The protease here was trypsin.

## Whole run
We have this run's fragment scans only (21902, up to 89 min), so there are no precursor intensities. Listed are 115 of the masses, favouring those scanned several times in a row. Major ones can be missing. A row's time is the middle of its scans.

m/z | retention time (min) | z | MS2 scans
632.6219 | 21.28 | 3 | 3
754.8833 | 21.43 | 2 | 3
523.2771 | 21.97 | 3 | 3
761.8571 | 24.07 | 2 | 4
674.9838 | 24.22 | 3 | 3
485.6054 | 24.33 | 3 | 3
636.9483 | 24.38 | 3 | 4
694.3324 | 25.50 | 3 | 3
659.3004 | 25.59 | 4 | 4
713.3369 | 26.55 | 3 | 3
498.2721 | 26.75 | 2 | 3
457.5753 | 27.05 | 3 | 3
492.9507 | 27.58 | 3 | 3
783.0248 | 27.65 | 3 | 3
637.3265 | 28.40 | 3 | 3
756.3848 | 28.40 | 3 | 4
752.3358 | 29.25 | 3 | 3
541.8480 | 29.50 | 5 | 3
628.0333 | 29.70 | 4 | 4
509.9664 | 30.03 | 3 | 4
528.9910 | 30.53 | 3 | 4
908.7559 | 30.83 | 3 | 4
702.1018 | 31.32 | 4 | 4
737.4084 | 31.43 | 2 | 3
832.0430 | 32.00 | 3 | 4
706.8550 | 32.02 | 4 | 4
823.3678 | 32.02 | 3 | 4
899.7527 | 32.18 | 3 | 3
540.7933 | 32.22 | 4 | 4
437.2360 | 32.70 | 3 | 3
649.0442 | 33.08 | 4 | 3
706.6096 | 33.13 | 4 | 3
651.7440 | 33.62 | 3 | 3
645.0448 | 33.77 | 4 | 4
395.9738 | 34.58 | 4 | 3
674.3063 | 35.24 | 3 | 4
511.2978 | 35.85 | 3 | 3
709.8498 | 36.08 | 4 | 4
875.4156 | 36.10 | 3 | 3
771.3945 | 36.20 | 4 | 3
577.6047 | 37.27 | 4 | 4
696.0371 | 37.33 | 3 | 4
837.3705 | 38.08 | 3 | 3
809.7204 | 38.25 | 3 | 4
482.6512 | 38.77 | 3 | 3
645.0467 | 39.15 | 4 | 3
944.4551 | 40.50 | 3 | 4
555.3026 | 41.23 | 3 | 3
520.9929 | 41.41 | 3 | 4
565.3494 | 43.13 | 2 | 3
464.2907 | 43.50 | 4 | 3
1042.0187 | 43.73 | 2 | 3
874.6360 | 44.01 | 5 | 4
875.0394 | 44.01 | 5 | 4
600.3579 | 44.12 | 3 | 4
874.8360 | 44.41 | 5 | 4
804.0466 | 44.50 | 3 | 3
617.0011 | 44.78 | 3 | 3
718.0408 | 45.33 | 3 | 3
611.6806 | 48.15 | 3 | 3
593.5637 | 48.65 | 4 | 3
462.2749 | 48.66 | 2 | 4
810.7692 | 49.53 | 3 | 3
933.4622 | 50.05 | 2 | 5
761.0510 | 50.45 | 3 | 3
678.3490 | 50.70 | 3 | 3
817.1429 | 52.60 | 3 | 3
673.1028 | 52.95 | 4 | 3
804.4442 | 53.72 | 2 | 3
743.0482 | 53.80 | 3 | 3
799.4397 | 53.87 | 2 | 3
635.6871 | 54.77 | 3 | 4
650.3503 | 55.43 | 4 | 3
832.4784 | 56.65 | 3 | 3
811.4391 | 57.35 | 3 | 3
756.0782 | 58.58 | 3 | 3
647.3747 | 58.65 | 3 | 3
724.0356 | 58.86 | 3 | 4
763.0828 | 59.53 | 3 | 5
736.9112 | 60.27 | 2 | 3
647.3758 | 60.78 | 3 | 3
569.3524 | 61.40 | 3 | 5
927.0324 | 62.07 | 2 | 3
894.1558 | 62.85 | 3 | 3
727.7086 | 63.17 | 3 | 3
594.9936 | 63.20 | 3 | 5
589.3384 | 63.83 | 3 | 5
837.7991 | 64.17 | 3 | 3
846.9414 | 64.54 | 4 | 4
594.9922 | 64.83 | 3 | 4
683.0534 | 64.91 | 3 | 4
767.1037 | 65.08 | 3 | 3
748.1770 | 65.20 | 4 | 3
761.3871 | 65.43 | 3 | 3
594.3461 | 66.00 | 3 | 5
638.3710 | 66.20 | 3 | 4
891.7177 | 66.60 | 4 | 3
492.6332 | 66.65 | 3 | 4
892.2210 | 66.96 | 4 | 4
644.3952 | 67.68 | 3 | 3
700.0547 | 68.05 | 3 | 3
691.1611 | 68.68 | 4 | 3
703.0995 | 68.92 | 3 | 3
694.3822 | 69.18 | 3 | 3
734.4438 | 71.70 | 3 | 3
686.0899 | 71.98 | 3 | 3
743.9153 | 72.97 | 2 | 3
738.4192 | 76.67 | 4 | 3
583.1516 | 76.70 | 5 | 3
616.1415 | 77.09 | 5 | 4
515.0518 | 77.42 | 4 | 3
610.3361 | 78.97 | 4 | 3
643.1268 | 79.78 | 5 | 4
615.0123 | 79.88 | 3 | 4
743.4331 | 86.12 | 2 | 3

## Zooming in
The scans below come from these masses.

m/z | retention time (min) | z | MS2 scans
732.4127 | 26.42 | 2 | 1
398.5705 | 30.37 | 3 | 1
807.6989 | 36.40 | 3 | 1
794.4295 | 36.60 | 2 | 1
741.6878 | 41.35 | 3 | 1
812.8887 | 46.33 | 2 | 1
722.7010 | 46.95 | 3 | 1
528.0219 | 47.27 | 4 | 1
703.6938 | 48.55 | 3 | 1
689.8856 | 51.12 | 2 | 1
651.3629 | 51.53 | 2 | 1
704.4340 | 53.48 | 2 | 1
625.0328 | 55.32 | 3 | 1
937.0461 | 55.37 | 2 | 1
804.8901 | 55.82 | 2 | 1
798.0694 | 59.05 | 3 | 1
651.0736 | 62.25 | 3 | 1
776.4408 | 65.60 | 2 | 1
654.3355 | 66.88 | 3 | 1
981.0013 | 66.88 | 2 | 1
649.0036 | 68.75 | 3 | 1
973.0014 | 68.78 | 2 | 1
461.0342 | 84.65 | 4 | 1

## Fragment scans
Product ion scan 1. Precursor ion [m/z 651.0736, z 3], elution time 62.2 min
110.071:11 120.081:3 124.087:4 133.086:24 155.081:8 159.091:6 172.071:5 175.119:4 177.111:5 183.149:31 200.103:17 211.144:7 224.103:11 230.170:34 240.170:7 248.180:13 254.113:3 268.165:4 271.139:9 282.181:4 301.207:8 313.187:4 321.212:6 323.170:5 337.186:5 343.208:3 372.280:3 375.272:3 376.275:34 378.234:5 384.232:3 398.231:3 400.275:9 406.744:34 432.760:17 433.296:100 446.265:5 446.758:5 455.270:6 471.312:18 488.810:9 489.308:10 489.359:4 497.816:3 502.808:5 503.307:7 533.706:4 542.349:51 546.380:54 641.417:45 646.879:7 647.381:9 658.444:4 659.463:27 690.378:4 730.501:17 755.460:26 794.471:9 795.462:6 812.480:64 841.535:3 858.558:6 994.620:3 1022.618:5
Assignment: (+229.16)-AVAAVNGPIAQALIGK(+229.16) (99%)
Peak annotations:
376.28,y1 +K(+229.16)
433.30,y2 +G
546.38,y3 +I
659.46,y4 +L
730.50,y5 +A
858.56,y6 +Q
301.21,b1 +(+229.16)-A
400.28,b2 +V
471.31,b3 +A
542.35,b4 +A
641.42,b5 +V
755.46,b6 +N
812.48,b7 +G
1022.62,b9 +PI
841.54,y6-17
794.47,b7-18
795.46,b7-17
372.28,a2
994.62,a9
155.08,int GP
172.07,int NG
183.15,int PI-28
200.10,int AQ
211.14,int PI
268.17,int GPI
271.14,int VNG
282.18,int PIA
313.19,int IAQ
230.17,cleaved tag

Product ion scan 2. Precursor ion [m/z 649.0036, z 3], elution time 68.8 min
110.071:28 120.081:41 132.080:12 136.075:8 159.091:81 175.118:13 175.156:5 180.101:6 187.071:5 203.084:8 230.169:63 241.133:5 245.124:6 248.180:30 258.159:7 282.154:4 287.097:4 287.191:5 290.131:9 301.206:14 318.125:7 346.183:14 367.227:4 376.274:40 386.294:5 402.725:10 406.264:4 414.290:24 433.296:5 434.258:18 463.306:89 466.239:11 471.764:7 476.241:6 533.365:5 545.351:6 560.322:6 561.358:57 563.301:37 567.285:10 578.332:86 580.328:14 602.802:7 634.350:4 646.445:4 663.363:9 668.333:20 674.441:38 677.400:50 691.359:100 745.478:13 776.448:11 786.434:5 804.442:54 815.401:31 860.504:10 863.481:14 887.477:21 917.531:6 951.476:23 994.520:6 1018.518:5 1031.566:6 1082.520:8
Assignment: (+229.16)-GFEQLM(+15.99)MWVDSK(+229.16) (99%)
Peak annotations:
376.27,y1 +K(+229.16)
463.31,y2 +S
578.33,y3 +D
677.40,y4 +V
863.48,y5 +W
994.52,y6 +M
287.19,b1 +(+229.16)-G
434.26,b2 +F
563.30,b3 +E
691.36,b4 +Q
804.44,b5 +L
951.48,b6 +M(+15.99)
1082.52,b7 +M
560.32,y3-18
786.43,b5-18
887.48,b6-64
1018.52,b7-64
406.26,a2
663.36,a4
776.45,a5
290.13,int MW-28
318.13,int MW
120.08,Imm-F
159.09,Imm-W
230.17,cleaved tag

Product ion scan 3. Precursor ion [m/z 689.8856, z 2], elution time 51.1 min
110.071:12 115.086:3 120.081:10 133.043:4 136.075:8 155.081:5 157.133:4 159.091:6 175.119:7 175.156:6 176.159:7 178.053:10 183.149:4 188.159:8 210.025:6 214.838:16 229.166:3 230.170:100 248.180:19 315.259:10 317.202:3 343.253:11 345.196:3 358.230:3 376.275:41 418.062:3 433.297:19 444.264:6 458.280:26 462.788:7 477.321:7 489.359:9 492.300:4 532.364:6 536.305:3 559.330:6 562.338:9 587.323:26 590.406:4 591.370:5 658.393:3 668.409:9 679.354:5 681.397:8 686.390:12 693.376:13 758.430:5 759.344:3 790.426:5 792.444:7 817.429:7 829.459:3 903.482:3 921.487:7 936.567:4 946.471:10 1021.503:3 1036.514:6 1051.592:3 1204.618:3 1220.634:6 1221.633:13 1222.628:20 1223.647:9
Assignment: (+229.16)-LDEVMEGK(+229.16) (99%)
Peak annotations:
376.28,y1 +K(+229.16)
433.30,y2 +G
562.34,y3 +E
693.38,y4 +M
792.44,y5 +V
921.49,y6 +E
1036.51,y7 +D
343.25,b1 +(+229.16)-L
458.28,b2 +D
587.32,b3 +E
686.39,b4 +V
817.43,b5 +M
946.47,b6 +E
903.48,y6-18
315.26,a1
559.33,a3
658.39,a4
230.17,cleaved tag
Another precursor seems to contribute: (+229.16)-VDAGFAITK(+229.16) [z=2] - b2 444.26, y2 477.32, y3 590.41, b6 790.43, y7 936.57, y8 1051.59

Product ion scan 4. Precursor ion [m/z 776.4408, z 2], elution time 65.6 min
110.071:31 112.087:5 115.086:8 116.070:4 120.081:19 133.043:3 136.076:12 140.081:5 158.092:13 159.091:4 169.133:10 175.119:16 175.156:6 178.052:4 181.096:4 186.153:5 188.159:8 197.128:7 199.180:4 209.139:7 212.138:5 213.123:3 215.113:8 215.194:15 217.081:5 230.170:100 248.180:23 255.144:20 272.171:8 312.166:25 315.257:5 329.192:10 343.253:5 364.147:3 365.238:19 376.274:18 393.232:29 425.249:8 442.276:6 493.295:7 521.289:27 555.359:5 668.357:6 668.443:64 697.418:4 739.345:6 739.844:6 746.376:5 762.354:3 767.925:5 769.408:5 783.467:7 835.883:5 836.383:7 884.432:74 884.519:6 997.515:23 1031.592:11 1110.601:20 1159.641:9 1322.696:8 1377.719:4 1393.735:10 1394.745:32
Assignment: (+229.16)-YQFTDILLGPR (99%)
Peak annotations:
175.12,y1 +R
272.17,y2 +P
329.19,y3 +G
442.28,y4 +L
555.36,y5 +L
668.44,y6 +I
783.47,y7 +D
884.52,y8 +T
1031.59,y9 +F
1159.64,y10 +Q
393.23,b1 +(+229.16)-Y
521.29,b2 +Q
668.36,b3 +F
769.41,b4 +T
884.43,b5 +D
997.52,b6 +I
1110.60,b7 +L
158.09,y1-17
255.14,y2-17
312.17,y3-17
425.25,y4-17
365.24,a1
493.30,a2
767.93,prec-17^2
217.08,int TD
364.15,int FTD
112.09,Imm-R-17
120.08,Imm-F
136.08,Imm-Y
230.17,cleaved tag

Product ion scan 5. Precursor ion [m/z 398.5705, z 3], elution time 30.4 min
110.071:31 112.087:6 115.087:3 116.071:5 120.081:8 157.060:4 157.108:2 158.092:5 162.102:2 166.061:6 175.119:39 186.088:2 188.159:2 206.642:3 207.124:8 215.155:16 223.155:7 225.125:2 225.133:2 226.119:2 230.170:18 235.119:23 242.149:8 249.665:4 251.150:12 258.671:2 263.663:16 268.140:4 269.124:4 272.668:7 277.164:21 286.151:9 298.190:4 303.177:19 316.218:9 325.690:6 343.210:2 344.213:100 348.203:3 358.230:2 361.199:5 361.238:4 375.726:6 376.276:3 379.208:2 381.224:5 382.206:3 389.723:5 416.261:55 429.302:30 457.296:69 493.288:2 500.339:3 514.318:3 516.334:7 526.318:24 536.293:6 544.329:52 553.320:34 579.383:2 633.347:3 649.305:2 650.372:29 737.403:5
Assignment: (+229.16)-NISPHLQR (99%)
Peak annotations:
175.12,y1 +R
303.18,y2 +Q
416.26,y3 +L
553.32,y4 +H
277.16,y4^2
650.37,y5 +P
325.69,y5^2
737.40,y6 +S
344.21,b1 +(+229.16)-N
457.30,b2 +I
544.33,b3 +S
389.72,b5^2 +PH
157.11,y1-18
158.09,y1-17
286.15,y2-17
536.29,y4-17
633.35,y5-17
526.32,b3-18
316.22,a1
429.30,a2
516.33,a3
207.12,int PH-28
223.16,int HL-28
235.12,int PH
242.15,int LQ
251.15,int HL
348.20,int PHL
379.21,int HLQ
110.07,Imm-H
112.09,Imm-R-17
230.17,cleaved tag

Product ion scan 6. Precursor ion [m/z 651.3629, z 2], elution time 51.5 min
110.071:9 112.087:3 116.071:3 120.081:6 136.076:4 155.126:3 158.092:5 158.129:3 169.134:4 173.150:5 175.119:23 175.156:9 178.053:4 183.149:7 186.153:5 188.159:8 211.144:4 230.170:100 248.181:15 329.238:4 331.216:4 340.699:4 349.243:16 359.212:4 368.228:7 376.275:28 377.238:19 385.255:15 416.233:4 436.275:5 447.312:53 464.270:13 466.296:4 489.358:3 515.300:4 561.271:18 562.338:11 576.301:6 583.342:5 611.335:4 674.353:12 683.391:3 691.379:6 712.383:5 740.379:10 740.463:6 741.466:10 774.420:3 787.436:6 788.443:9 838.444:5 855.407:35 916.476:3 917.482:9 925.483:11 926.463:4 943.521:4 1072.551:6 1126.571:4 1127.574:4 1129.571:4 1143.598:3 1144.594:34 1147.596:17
Assignment: (+229.16)-FSFEDAK(+229.16) (99%)
Peak annotations:
376.28,y1 +K(+229.16)
447.31,y2 +A
562.34,y3 +D
691.38,y4 +E
838.44,y5 +F
925.48,y6 +S
377.24,b1 +(+229.16)-F
464.27,b2 +S
611.34,b3 +F
740.38,b4 +E
855.41,b5 +D
674.35,y4-17
349.24,a1
436.28,a2
583.34,a3
712.38,a4
120.08,Imm-F
230.17,cleaved tag

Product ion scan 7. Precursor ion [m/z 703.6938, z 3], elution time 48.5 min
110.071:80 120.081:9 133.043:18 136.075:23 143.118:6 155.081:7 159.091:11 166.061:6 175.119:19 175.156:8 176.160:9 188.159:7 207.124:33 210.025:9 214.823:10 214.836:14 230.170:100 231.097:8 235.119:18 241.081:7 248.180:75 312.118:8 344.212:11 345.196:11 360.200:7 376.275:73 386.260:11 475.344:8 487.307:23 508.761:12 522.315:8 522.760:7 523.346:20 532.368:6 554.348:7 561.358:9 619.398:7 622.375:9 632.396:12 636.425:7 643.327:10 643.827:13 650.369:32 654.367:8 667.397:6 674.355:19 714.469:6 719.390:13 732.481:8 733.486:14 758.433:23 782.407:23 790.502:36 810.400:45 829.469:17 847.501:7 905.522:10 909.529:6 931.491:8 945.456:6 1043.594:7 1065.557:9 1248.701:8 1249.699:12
Assignment: (+229.16)-GVTYC(+57.02)PHC(+57.02)DGPLFK(+229.16) (99%)
Peak annotations:
376.28,y1 +K(+229.16)
523.35,y2 +F
636.43,y3 +L
733.49,y4 +P
790.50,y5 +G
905.52,y6 +D
1065.56,y7 +C(+57.02)
386.26,b2 +(+229.16)-GV
487.31,b3 +T
650.37,b4 +Y
810.40,b5 +C(+57.02)
522.76,b7^2 +PH
619.40,y3-17
622.38,a4
782.41,a5
110.07,Imm-H
120.08,Imm-F
133.04,Imm-C(cam)
136.08,Imm-Y
230.17,cleaved tag

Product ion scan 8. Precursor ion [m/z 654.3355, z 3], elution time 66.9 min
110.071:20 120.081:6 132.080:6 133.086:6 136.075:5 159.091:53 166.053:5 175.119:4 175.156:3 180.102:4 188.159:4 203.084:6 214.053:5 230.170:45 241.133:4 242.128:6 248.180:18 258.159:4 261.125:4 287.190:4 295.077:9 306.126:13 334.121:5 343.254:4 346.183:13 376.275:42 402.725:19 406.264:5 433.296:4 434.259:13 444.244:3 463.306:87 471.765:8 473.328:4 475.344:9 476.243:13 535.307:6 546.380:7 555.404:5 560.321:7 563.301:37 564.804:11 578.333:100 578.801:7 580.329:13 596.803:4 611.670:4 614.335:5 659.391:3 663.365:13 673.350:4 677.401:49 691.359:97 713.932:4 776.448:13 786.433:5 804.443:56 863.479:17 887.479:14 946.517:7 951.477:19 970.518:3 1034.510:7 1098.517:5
Against scan 2, this peptide measures about 16.00 Da heavier. Shared peaks include scan 2's b4, b5, b6, y1, y2, y3, y4 and y5. Shifted by that mass: scan 2's b7 to 1098.52.
Assignment: (+229.16)-GFEQLM(+15.99)M(+15.99)WVDSK(+229.16) (99%)
Peak annotations:
376.28,y1 +K(+229.16)
463.31,y2 +S
578.33,y3 +D
677.40,y4 +V
863.48,y5 +W
287.19,b1 +(+229.16)-G
434.26,b2 +F
563.30,b3 +E
691.36,b4 +Q
804.44,b5 +L
951.48,b6 +M(+15.99)
1098.52,b7 +M(+15.99)
560.32,y3-18
659.39,y4-18
946.52,y6-64
673.35,b4-18
786.43,b5-18
887.48,b6-64
1034.51,b7-64
406.26,a2
535.31,a3
663.37,a4
776.45,a5
261.13,int LM(+15.99)
295.08,int M(+15.99)M(+15.99)
306.13,int M(+15.99)W-28
334.12,int M(+15.99)W
120.08,Imm-F
159.09,Imm-W
230.17,cleaved tag

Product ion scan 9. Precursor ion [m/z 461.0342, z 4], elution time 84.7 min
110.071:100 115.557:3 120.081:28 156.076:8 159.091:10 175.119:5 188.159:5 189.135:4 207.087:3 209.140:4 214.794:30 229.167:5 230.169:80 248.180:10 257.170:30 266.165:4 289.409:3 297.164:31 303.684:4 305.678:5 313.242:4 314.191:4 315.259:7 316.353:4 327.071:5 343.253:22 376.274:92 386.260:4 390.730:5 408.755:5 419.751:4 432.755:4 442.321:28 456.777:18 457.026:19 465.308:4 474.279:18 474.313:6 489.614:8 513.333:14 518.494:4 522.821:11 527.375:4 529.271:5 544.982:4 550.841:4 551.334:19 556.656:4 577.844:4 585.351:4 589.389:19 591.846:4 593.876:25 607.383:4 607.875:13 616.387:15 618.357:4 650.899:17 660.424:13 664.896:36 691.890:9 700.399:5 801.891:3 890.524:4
Assignment: (+229.16)-LVFAIRDGLNHK(+229.16) (99%)
Peak annotations:
376.27,y1 +K(+229.16)
513.33,y2 +H
257.17,y2^2
314.19,y3^2 +N
700.40,y10^2
343.25,b1 +(+229.16)-L
442.32,b2 +V
589.39,b3 +F
660.42,b4 +A
465.31,b6^2 +IR
522.82,b7^2 +D
551.33,b8^2 +G
607.88,b9^2 +L
664.90,b10^2 +N
305.68,y3-17^2
390.73,y5-17^2
618.36,y9-17^2
691.89,y10-17^2
315.26,a1
456.78,prec-17^4
110.07,Imm-H
120.08,Imm-F
230.17,cleaved tag
457.03,prec-17^4 isotope

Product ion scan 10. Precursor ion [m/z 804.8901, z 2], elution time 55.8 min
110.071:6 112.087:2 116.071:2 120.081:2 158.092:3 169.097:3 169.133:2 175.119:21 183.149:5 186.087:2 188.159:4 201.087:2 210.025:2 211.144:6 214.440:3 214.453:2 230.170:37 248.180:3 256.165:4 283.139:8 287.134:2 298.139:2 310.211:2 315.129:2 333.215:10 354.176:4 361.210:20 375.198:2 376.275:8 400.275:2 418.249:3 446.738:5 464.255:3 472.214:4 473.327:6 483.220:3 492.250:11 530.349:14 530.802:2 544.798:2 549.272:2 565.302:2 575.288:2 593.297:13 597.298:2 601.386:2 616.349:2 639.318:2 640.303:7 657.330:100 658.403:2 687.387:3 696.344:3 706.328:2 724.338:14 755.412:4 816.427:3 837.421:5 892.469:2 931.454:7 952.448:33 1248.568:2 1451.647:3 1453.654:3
Assignment: (+229.16)-MMTMLDPANAER (99%)
Peak annotations:
175.12,y1 +R
375.20,y3 +AE
657.33,y6 +PAN
1248.57,y11
361.21,b1 +(+229.16)-M
492.25,b2 +M
593.30,b3 +T
724.34,b4 +M
837.42,b5 +L
952.45,b6 +D
158.09,y1-17
287.13,y2-17
472.21,y4-17
639.32,y6-18
640.30,y6-17
575.29,b3-18
706.33,b4-18
333.22,a1
464.26,a2
565.30,a3
696.34,a4
169.10,int PA
186.09,int AN
201.09,int AE
283.14,int PAN
315.13,int NAE
354.18,int PANA
483.22,int PANAE
112.09,Imm-R-17
230.17,cleaved tag

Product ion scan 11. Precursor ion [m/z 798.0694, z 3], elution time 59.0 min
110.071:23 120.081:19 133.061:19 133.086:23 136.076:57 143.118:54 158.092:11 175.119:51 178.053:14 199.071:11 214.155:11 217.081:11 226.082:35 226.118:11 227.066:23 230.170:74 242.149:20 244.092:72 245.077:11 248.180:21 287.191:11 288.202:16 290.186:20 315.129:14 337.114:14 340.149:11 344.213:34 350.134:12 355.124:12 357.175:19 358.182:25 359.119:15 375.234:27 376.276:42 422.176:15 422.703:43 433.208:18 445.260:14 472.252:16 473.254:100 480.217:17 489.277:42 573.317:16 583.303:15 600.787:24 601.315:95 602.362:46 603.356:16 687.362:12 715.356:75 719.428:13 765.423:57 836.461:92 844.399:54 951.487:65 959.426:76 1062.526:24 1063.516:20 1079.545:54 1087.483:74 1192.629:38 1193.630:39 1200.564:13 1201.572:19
Assignment: (+229.16)-GGEQNEDQLLQDAYLNSLR (99%)
Peak annotations:
175.12,y1 +R
288.20,y2 +L
375.23,y3 +S
489.28,y4 +N
602.36,y5 +L
765.42,y6 +Y
836.46,y7 +A
951.49,y8 +D
1079.55,y9 +Q
1192.63,y10 +L
287.19,b1 +(+229.16)-G
344.21,b2 +G
473.25,b3 +E
601.32,b4 +Q
715.36,b5 +N
844.40,b6 +E
959.43,b7 +D
1087.48,b8 +Q
1200.56,b9 +L
158.09,y1-17
472.25,y4-17
1062.53,y9-17
583.30,b4-18
445.26,a3
573.32,a4
687.36,a5
214.16,int QL-28
217.08,int ED-28
226.08,int NE-18
227.07,int ED-18
242.15,int QL
244.09,int NE
245.08,int ED
315.13,int GEQ
350.13,int DAY
357.18,int DQL
359.12,int NED
136.08,Imm-Y
230.17,cleaved tag
1193.63,y10 isotope
1201.57,b9 isotope

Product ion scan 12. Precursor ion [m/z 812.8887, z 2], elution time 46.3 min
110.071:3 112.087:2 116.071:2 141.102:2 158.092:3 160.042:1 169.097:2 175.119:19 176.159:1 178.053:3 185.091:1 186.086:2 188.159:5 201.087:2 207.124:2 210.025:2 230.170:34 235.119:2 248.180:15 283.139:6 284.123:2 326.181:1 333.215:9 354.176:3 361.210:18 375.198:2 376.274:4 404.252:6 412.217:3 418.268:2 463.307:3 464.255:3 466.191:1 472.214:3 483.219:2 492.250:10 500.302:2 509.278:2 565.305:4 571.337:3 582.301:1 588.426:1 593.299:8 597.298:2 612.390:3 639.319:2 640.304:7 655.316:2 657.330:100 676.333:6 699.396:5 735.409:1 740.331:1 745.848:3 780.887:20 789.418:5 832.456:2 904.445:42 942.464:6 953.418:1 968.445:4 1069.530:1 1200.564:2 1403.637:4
Relative to scan 10, this peptide measures about 16.00 Da heavier. Recurring here: scan 10's b1, b2, b3, y1, y3 and y6. Shifted by that mass: that scan's b4 to 740.33, b6 to 968.45.
Assignment: (+229.16)-MMTM(+15.99)LDPANAER (99%)
Peak annotations:
175.12,y1 +R
375.20,y3 +AE
657.33,y6 +PAN
361.21,b1 +(+229.16)-M
492.25,b2 +M
593.30,b3 +T
740.33,b4 +M(+15.99)
968.45,b6 +LD
158.09,y1-17
472.21,y4-17
639.32,y6-18
640.30,y6-17
1069.53,y10-64
1200.56,y11-64
676.33,b4-64
789.42,b5-64
904.45,b6-64
333.22,a1
464.26,a2
565.31,a3
780.89,prec-64^2
141.10,int PA-28
169.10,int PA
186.09,int AN
201.09,int AE
283.14,int PAN
284.12,int DPA
354.18,int PANA
483.22,int PANAE
112.09,Imm-R-17
230.17,cleaved tag

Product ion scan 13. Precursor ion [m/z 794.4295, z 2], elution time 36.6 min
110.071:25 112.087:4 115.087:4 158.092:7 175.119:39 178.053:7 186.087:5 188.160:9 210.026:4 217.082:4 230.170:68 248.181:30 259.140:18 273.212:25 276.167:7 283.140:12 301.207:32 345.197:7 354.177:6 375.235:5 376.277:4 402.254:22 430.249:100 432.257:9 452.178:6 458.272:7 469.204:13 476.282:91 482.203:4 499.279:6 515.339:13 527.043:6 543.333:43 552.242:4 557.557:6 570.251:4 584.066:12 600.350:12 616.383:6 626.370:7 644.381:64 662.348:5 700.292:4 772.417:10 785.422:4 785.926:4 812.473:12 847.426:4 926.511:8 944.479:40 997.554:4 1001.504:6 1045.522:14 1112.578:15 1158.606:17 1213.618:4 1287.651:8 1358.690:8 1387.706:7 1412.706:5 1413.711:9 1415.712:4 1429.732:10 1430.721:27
Assignment: (+229.16)-AEITPANADTVTR (99%)
Peak annotations:
175.12,y1 +R
276.17,y2 +T
375.24,y3 +V
476.28,y4 +T
662.35,y6 +AD
847.43,y8 +AN
944.48,y9 +P
1045.52,y10 +T
1158.61,y11 +I
1287.65,y12 +E
301.21,b1 +(+229.16)-A
430.25,b2 +E
543.33,b3 +I
644.38,b4 +T
812.47,b6 +PA
926.51,b7 +N
997.55,b8 +A
1112.58,b9 +D
1213.62,b10 +T
158.09,y1-17
259.14,y2-17
458.27,y4-18
626.37,b4-18
273.21,a1
402.25,a2
515.34,a3
616.38,a4
785.42,prec-18^2
186.09,int AN
217.08,int DT
283.14,int PAN
354.18,int PANA
469.20,int PANAD
570.25,int PANADT
112.09,Imm-R-17
230.17,cleaved tag
785.93,prec-18^2 isotope

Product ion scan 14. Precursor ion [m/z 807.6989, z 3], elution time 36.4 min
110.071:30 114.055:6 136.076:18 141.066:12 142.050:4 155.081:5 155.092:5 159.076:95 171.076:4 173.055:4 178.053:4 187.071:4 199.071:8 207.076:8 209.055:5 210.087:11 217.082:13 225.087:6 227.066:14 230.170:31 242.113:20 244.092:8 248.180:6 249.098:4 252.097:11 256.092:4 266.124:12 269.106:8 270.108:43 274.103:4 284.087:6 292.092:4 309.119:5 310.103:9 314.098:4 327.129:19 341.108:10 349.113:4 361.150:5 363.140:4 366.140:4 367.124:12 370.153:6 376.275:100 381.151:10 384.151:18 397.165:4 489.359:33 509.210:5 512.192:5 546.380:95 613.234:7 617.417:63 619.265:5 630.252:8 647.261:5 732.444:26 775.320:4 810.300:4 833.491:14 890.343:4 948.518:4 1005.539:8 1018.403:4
Assignment: none found

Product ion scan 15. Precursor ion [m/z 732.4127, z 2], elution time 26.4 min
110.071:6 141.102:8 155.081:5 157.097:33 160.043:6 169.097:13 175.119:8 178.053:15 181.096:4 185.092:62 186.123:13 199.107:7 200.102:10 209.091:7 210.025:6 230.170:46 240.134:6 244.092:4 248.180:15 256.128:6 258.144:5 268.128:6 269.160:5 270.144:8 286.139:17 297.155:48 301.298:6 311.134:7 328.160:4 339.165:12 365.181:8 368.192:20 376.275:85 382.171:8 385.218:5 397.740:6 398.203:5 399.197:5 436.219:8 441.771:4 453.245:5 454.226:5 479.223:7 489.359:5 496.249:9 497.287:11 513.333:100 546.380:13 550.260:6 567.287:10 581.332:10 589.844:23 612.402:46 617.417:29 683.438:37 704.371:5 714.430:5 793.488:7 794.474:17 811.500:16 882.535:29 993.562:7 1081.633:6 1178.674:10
Assignment: no confident match

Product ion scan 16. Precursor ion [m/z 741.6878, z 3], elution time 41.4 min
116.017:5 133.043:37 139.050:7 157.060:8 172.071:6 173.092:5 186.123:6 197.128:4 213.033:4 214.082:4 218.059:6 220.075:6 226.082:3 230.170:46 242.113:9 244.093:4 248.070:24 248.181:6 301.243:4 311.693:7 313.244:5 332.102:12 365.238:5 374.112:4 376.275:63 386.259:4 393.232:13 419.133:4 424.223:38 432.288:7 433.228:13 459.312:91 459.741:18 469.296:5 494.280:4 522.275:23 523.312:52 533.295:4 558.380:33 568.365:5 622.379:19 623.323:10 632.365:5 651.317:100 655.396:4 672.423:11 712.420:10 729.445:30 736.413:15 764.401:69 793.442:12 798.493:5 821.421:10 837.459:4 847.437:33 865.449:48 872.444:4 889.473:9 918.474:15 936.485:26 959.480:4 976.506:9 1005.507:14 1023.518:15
Assignment: (+229.16)-YEEITASC(+57.02)SC(+57.02)GNVM(+15.99)K(+229.16) (99%)
Peak annotations:
376.28,y1 +K(+229.16)
523.31,y2 +M(+15.99)
622.38,y3 +V
311.69,y3^2
793.44,y5 +GN
393.23,b1 +(+229.16)-Y
522.28,b2 +E
651.32,b3 +E
764.40,b4 +I
865.45,b5 +T
936.49,b6 +A
1023.52,b7 +S
459.31,y2-64
558.38,y3-64
672.42,y4-64
729.45,y5-64
889.47,y6-64
976.51,y7-64
847.44,b5-18
918.47,b6-18
1005.51,b7-18
365.24,a1
494.28,a2
623.32,a3
837.46,a5
172.07,int GN
173.09,int TA
218.06,int C(+57.02)G
220.08,int SC(+57.02)-28
248.07,int SC(+57.02)
332.10,int C(+57.02)GN
419.13,int SC(+57.02)GN
133.04,Imm-C(cam)
230.17,cleaved tag

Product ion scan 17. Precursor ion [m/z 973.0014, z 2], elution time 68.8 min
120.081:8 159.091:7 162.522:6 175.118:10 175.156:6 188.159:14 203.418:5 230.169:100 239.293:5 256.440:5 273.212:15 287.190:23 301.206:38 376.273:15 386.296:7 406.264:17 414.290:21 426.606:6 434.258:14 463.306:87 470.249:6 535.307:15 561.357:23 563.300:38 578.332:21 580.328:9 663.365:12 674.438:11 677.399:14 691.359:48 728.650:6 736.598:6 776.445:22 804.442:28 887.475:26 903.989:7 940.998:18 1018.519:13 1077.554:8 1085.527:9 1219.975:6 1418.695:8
Same neutral mass as scan 2, in a different charge state and at about the same time. The peaks in common include scan 2's b2, b3, b4, b5, y1, y2, y3 and y4.
Assignment: (+229.16)-GFEQLM(+15.99)MWVDSK(+229.16) (55%); or (+229.16)-GFEQLMM(+15.99)WVDSK(+229.16) (45%)
These differ only in where the modification sits.
Peak annotations for the first candidate:
376.27,y1 +K(+229.16)
463.31,y2 +S
578.33,y3 +D
677.40,y4 +V
287.19,b1 +(+229.16)-G
434.26,b2 +F
563.30,b3 +E
691.36,b4 +Q
804.44,b5 +L
1077.55,y7-64
887.48,b6-64
1018.52,b7-64
1418.70,b10-64
406.26,a2
535.31,a3
663.37,a4
776.45,a5
941.00,prec-64^2
120.08,Imm-F
159.09,Imm-W
230.17,cleaved tag

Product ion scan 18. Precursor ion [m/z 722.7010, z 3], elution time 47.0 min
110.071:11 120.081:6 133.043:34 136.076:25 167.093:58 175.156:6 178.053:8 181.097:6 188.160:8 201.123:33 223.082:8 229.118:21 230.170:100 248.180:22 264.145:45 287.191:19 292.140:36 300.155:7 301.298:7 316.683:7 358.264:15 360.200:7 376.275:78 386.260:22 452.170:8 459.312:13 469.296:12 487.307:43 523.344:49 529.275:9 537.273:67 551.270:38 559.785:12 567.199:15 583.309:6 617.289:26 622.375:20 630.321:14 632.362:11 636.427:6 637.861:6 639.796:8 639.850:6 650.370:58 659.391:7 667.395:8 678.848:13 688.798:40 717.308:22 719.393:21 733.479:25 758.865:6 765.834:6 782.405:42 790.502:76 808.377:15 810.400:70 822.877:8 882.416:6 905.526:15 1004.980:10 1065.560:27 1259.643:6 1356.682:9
Compared with scan 7, the neutral mass is about 57.02 Da heavier. Shared peaks include scan 7's b5, y1, y2, y3, y4, y5, y6 and y7. Shifted by that mass, divided by the ion's charge: scan 7's b7^2 to 551.27.
Assignment: (+229.16)-GVTYC(+57.02)PH(+57.02)C(+57.02)DGPLFK(+229.16) (90%)
Peak annotations:
376.28,y1 +K(+229.16)
523.34,y2 +F
636.43,y3 +L
733.48,y4 +P
790.50,y5 +G
905.53,y6 +D
1065.56,y7 +C(+57.02)
1259.64,y8 +H(+57.02)
630.32,y8^2
1356.68,y9 +P
678.85,y9^2
758.87,y10^2 +C(+57.02)
287.19,b1 +(+229.16)-G
386.26,b2 +V
487.31,b3 +T
650.37,b4 +Y
810.40,b5 +C(+57.02)
551.27,b7^2 +PH(+57.02)
688.80,b9^2 +C(+57.02)D
717.31,b10^2 +G
765.83,b11^2 +P
469.30,b3-18
632.36,b4-18
358.26,a2
459.31,a3
622.38,a4
782.41,a5
201.12,int VT
264.15,int PH(+57.02)-28
292.14,int PH(+57.02)
452.17,int C(+57.02)PH(+57.02)
567.20,int PH(+57.02)C(+57.02)D
110.07,Imm-H
120.08,Imm-F
133.04,Imm-C(cam)
136.08,Imm-Y
230.17,cleaved tag

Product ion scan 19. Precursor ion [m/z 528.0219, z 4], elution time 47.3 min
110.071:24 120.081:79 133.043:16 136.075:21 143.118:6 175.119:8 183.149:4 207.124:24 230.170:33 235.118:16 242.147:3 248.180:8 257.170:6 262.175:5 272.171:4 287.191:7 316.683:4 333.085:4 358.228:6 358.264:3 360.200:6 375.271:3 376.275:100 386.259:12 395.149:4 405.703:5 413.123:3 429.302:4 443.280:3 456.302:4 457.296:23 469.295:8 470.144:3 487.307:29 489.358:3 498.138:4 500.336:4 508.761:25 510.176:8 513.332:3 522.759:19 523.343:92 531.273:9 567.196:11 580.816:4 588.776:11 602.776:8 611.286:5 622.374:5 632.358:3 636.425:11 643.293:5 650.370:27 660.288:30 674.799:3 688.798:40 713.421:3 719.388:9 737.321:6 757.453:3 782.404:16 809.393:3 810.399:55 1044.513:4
Same neutral mass as scan 7, in a different charge state. Shared peaks include scan 7's b2, b3, b4, b5, b7^2, y1, y2 and y3.
Assignment: (+229.16)-GVTYC(+57.02)PHC(+57.02)DGPLFK(+229.16) (99%)
Peak annotations:
376.28,y1 +K(+229.16)
523.34,y2 +F
262.18,y2^2
636.43,y3 +L
287.19,b1 +(+229.16)-G
386.26,b2 +V
487.31,b3 +T
650.37,b4 +Y
810.40,b5 +C(+57.02)
1044.51,b7 +PH
522.76,b7^2
602.78,b8^2 +C(+57.02)
660.29,b9^2 +D
688.80,b10^2 +G
737.32,b11^2 +P
469.30,b3-18
632.36,b4-18
358.26,a2
622.37,a4
782.40,a5
207.12,int PH-28
235.12,int PH
333.09,int C(+57.02)DG
395.15,int C(+57.02)PH
413.12,int HC(+57.02)D
470.14,int HC(+57.02)DG
510.18,int PHC(+57.02)D
567.20,int PHC(+57.02)DG
110.07,Imm-H
120.08,Imm-F
133.04,Imm-C(cam)
136.08,Imm-Y
230.17,cleaved tag

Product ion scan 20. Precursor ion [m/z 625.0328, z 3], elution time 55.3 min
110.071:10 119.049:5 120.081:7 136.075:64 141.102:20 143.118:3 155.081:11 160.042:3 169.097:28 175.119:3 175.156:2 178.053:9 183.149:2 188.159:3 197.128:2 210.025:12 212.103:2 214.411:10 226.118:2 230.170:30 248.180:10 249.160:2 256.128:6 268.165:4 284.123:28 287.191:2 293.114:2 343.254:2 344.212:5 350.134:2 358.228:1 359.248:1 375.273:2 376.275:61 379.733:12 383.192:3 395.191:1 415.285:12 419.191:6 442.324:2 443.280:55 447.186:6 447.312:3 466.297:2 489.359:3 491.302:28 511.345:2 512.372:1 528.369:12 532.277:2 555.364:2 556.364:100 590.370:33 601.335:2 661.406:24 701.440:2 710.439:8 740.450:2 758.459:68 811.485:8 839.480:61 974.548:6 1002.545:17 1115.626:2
Assignment: (+229.16)-GGVIPGEYIPAVDK(+229.16) (99%)
Peak annotations:
376.28,y1 +K(+229.16)
491.30,y2 +D
590.37,y3 +V
661.41,y4 +A
758.46,y5 +P
379.73,y5^2
287.19,b1 +(+229.16)-G
344.21,b2 +G
443.28,b3 +V
556.36,b4 +I
710.44,b6 +PG
839.48,b7 +E
1002.55,b8 +Y
1115.63,b9 +I
359.25,y1-17
740.45,y5-18
415.29,a3
528.37,a4
811.49,a7
974.55,a8
141.10,int PA-28
155.08,int PG
169.10,int PA
268.17,int IPG
284.12,int PGE
293.11,int EY
350.13,int GEY
383.19,int PAVD
447.19,int PGEY
136.08,Imm-Y
230.17,cleaved tag

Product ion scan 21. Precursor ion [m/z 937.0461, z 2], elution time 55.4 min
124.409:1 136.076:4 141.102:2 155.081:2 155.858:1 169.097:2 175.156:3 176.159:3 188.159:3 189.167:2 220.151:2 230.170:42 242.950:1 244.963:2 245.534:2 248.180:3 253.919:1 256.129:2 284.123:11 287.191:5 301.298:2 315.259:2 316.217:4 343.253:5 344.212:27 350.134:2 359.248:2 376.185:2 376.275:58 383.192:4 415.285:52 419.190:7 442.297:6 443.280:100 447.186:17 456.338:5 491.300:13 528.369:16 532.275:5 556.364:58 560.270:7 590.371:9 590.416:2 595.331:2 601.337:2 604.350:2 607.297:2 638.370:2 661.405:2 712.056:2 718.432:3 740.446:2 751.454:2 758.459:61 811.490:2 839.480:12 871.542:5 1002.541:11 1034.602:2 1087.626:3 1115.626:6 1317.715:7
Same neutral mass as scan 20, at another charge and at about the same time. Recurring here: that scan's b7, b8, b9, y1, y2, y3, y4 and y5.
Assignment: (+229.16)-GGVIPGEYIPAVDK(+229.16) (99%)
Peak annotations:
376.28,y1 +K(+229.16)
491.30,y2 +D
590.37,y3 +V
661.41,y4 +A
758.46,y5 +P
871.54,y6 +I
1034.60,y7 +Y
1317.72,y10 +PGE
287.19,b1 +(+229.16)-G
344.21,b2 +G
443.28,b3 +V
556.36,b4 +I
839.48,b7 +PGE
1002.54,b8 +Y
1115.63,b9 +I
359.25,y1-17
740.45,y5-18
316.22,a2
415.29,a3
528.37,a4
811.49,a7
1087.63,a9
141.10,int PA-28
155.08,int PG
169.10,int PA
284.12,int PGE
350.13,int GEY
383.19,int PAVD
447.19,int PGEY
560.27,int PGEYI
136.08,Imm-Y
230.17,cleaved tag

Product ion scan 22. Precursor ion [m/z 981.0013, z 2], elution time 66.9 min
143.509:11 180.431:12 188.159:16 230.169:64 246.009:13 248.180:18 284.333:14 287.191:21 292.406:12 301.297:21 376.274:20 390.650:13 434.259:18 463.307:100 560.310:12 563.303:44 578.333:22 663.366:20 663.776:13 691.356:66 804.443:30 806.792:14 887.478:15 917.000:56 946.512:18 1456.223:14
Same neutral mass as scan 8, at another charge and at about the same time. Recurring here: scan 8's b1, b2, b3, b4, b5, y1, y2 and y3.
Assignment: (+229.16)-GFEQLM(+15.99)M(+15.99)WVDSK(+229.16) (98%)
Peak annotations:
376.27,y1 +K(+229.16)
463.31,y2 +S
578.33,y3 +D
287.19,b1 +(+229.16)-G
434.26,b2 +F
563.30,b3 +E
691.36,b4 +Q
804.44,b5 +L
946.51,y6-64
887.48,b6-64
663.37,a4
230.17,cleaved tag

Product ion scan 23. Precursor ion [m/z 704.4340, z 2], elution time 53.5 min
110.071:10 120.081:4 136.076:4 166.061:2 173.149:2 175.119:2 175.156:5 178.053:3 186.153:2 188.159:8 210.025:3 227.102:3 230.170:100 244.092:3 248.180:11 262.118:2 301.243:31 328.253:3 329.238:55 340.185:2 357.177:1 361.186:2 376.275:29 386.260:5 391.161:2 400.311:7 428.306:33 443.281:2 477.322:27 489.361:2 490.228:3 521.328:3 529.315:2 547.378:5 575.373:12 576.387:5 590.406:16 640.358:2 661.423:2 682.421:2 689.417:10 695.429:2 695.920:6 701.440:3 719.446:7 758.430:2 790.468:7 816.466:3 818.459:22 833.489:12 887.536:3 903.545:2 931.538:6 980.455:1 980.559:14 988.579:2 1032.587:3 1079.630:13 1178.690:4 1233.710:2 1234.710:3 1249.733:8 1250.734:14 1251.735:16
Assignment: (+229.16)-VVFNEITK(+229.16) (99%)
Peak annotations:
376.28,y1 +K(+229.16)
477.32,y2 +T
590.41,y3 +I
719.45,y4 +E
833.49,y5 +N
980.56,y6 +F
1079.63,y7 +V
329.24,b1 +(+229.16)-V
428.31,b2 +V
575.37,b3 +F
689.42,b4 +N
818.46,b5 +E
931.54,b6 +I
1032.59,b7 +T
701.44,y4-18
816.47,y5-17
301.24,a1
400.31,a2
547.38,a3
661.42,a4
790.47,a5
903.55,a6
695.43,prec-18^2
695.92,prec-17^2
244.09,int NE
262.12,int FN
357.18,int NEI
361.19,int VFN
391.16,int FNE
490.23,int VFNE
120.08,Imm-F
230.17,cleaved tag

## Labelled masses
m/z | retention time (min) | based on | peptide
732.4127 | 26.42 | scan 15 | unknown
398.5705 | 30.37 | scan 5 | (+229.16)-NISPHLQR
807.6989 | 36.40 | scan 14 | unknown
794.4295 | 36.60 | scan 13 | (+229.16)-AEITPANADTVTR
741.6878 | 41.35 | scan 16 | (+229.16)-YEEITASC(+57.02)SC(+57.02)GNVM(+15.99)K(+229.16)
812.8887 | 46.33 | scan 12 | (+229.16)-MMTM(+15.99)LDPANAER
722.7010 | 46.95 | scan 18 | (+229.16)-GVTYC(+57.02)PH(+57.02)C(+57.02)DGPLFK(+229.16)
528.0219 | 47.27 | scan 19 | (+229.16)-GVTYC(+57.02)PHC(+57.02)DGPLFK(+229.16)
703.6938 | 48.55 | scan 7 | (+229.16)-GVTYC(+57.02)PHC(+57.02)DGPLFK(+229.16)
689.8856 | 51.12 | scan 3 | (+229.16)-LDEVMEGK(+229.16)
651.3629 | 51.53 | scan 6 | (+229.16)-FSFEDAK(+229.16)
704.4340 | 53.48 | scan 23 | (+229.16)-VVFNEITK(+229.16)
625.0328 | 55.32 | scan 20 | (+229.16)-GGVIPGEYIPAVDK(+229.16)
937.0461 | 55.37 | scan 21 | (+229.16)-GGVIPGEYIPAVDK(+229.16)
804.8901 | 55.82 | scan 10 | (+229.16)-MMTMLDPANAER
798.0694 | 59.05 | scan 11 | (+229.16)-GGEQNEDQLLQDAYLNSLR
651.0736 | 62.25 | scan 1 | (+229.16)-AVAAVNGPIAQALIGK(+229.16)
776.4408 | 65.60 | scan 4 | (+229.16)-YQFTDILLGPR
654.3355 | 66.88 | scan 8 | (+229.16)-GFEQLM(+15.99)M(+15.99)WVDSK(+229.16)
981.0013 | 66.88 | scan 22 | (+229.16)-GFEQLM(+15.99)M(+15.99)WVDSK(+229.16)
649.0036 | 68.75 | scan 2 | (+229.16)-GFEQLM(+15.99)MWVDSK(+229.16)
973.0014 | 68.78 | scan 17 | (+229.16)-GFEQLM(+15.99)MWVDSK(+229.16) (site uncertain)
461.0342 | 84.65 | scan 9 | (+229.16)-LVFAIRDGLNHK(+229.16)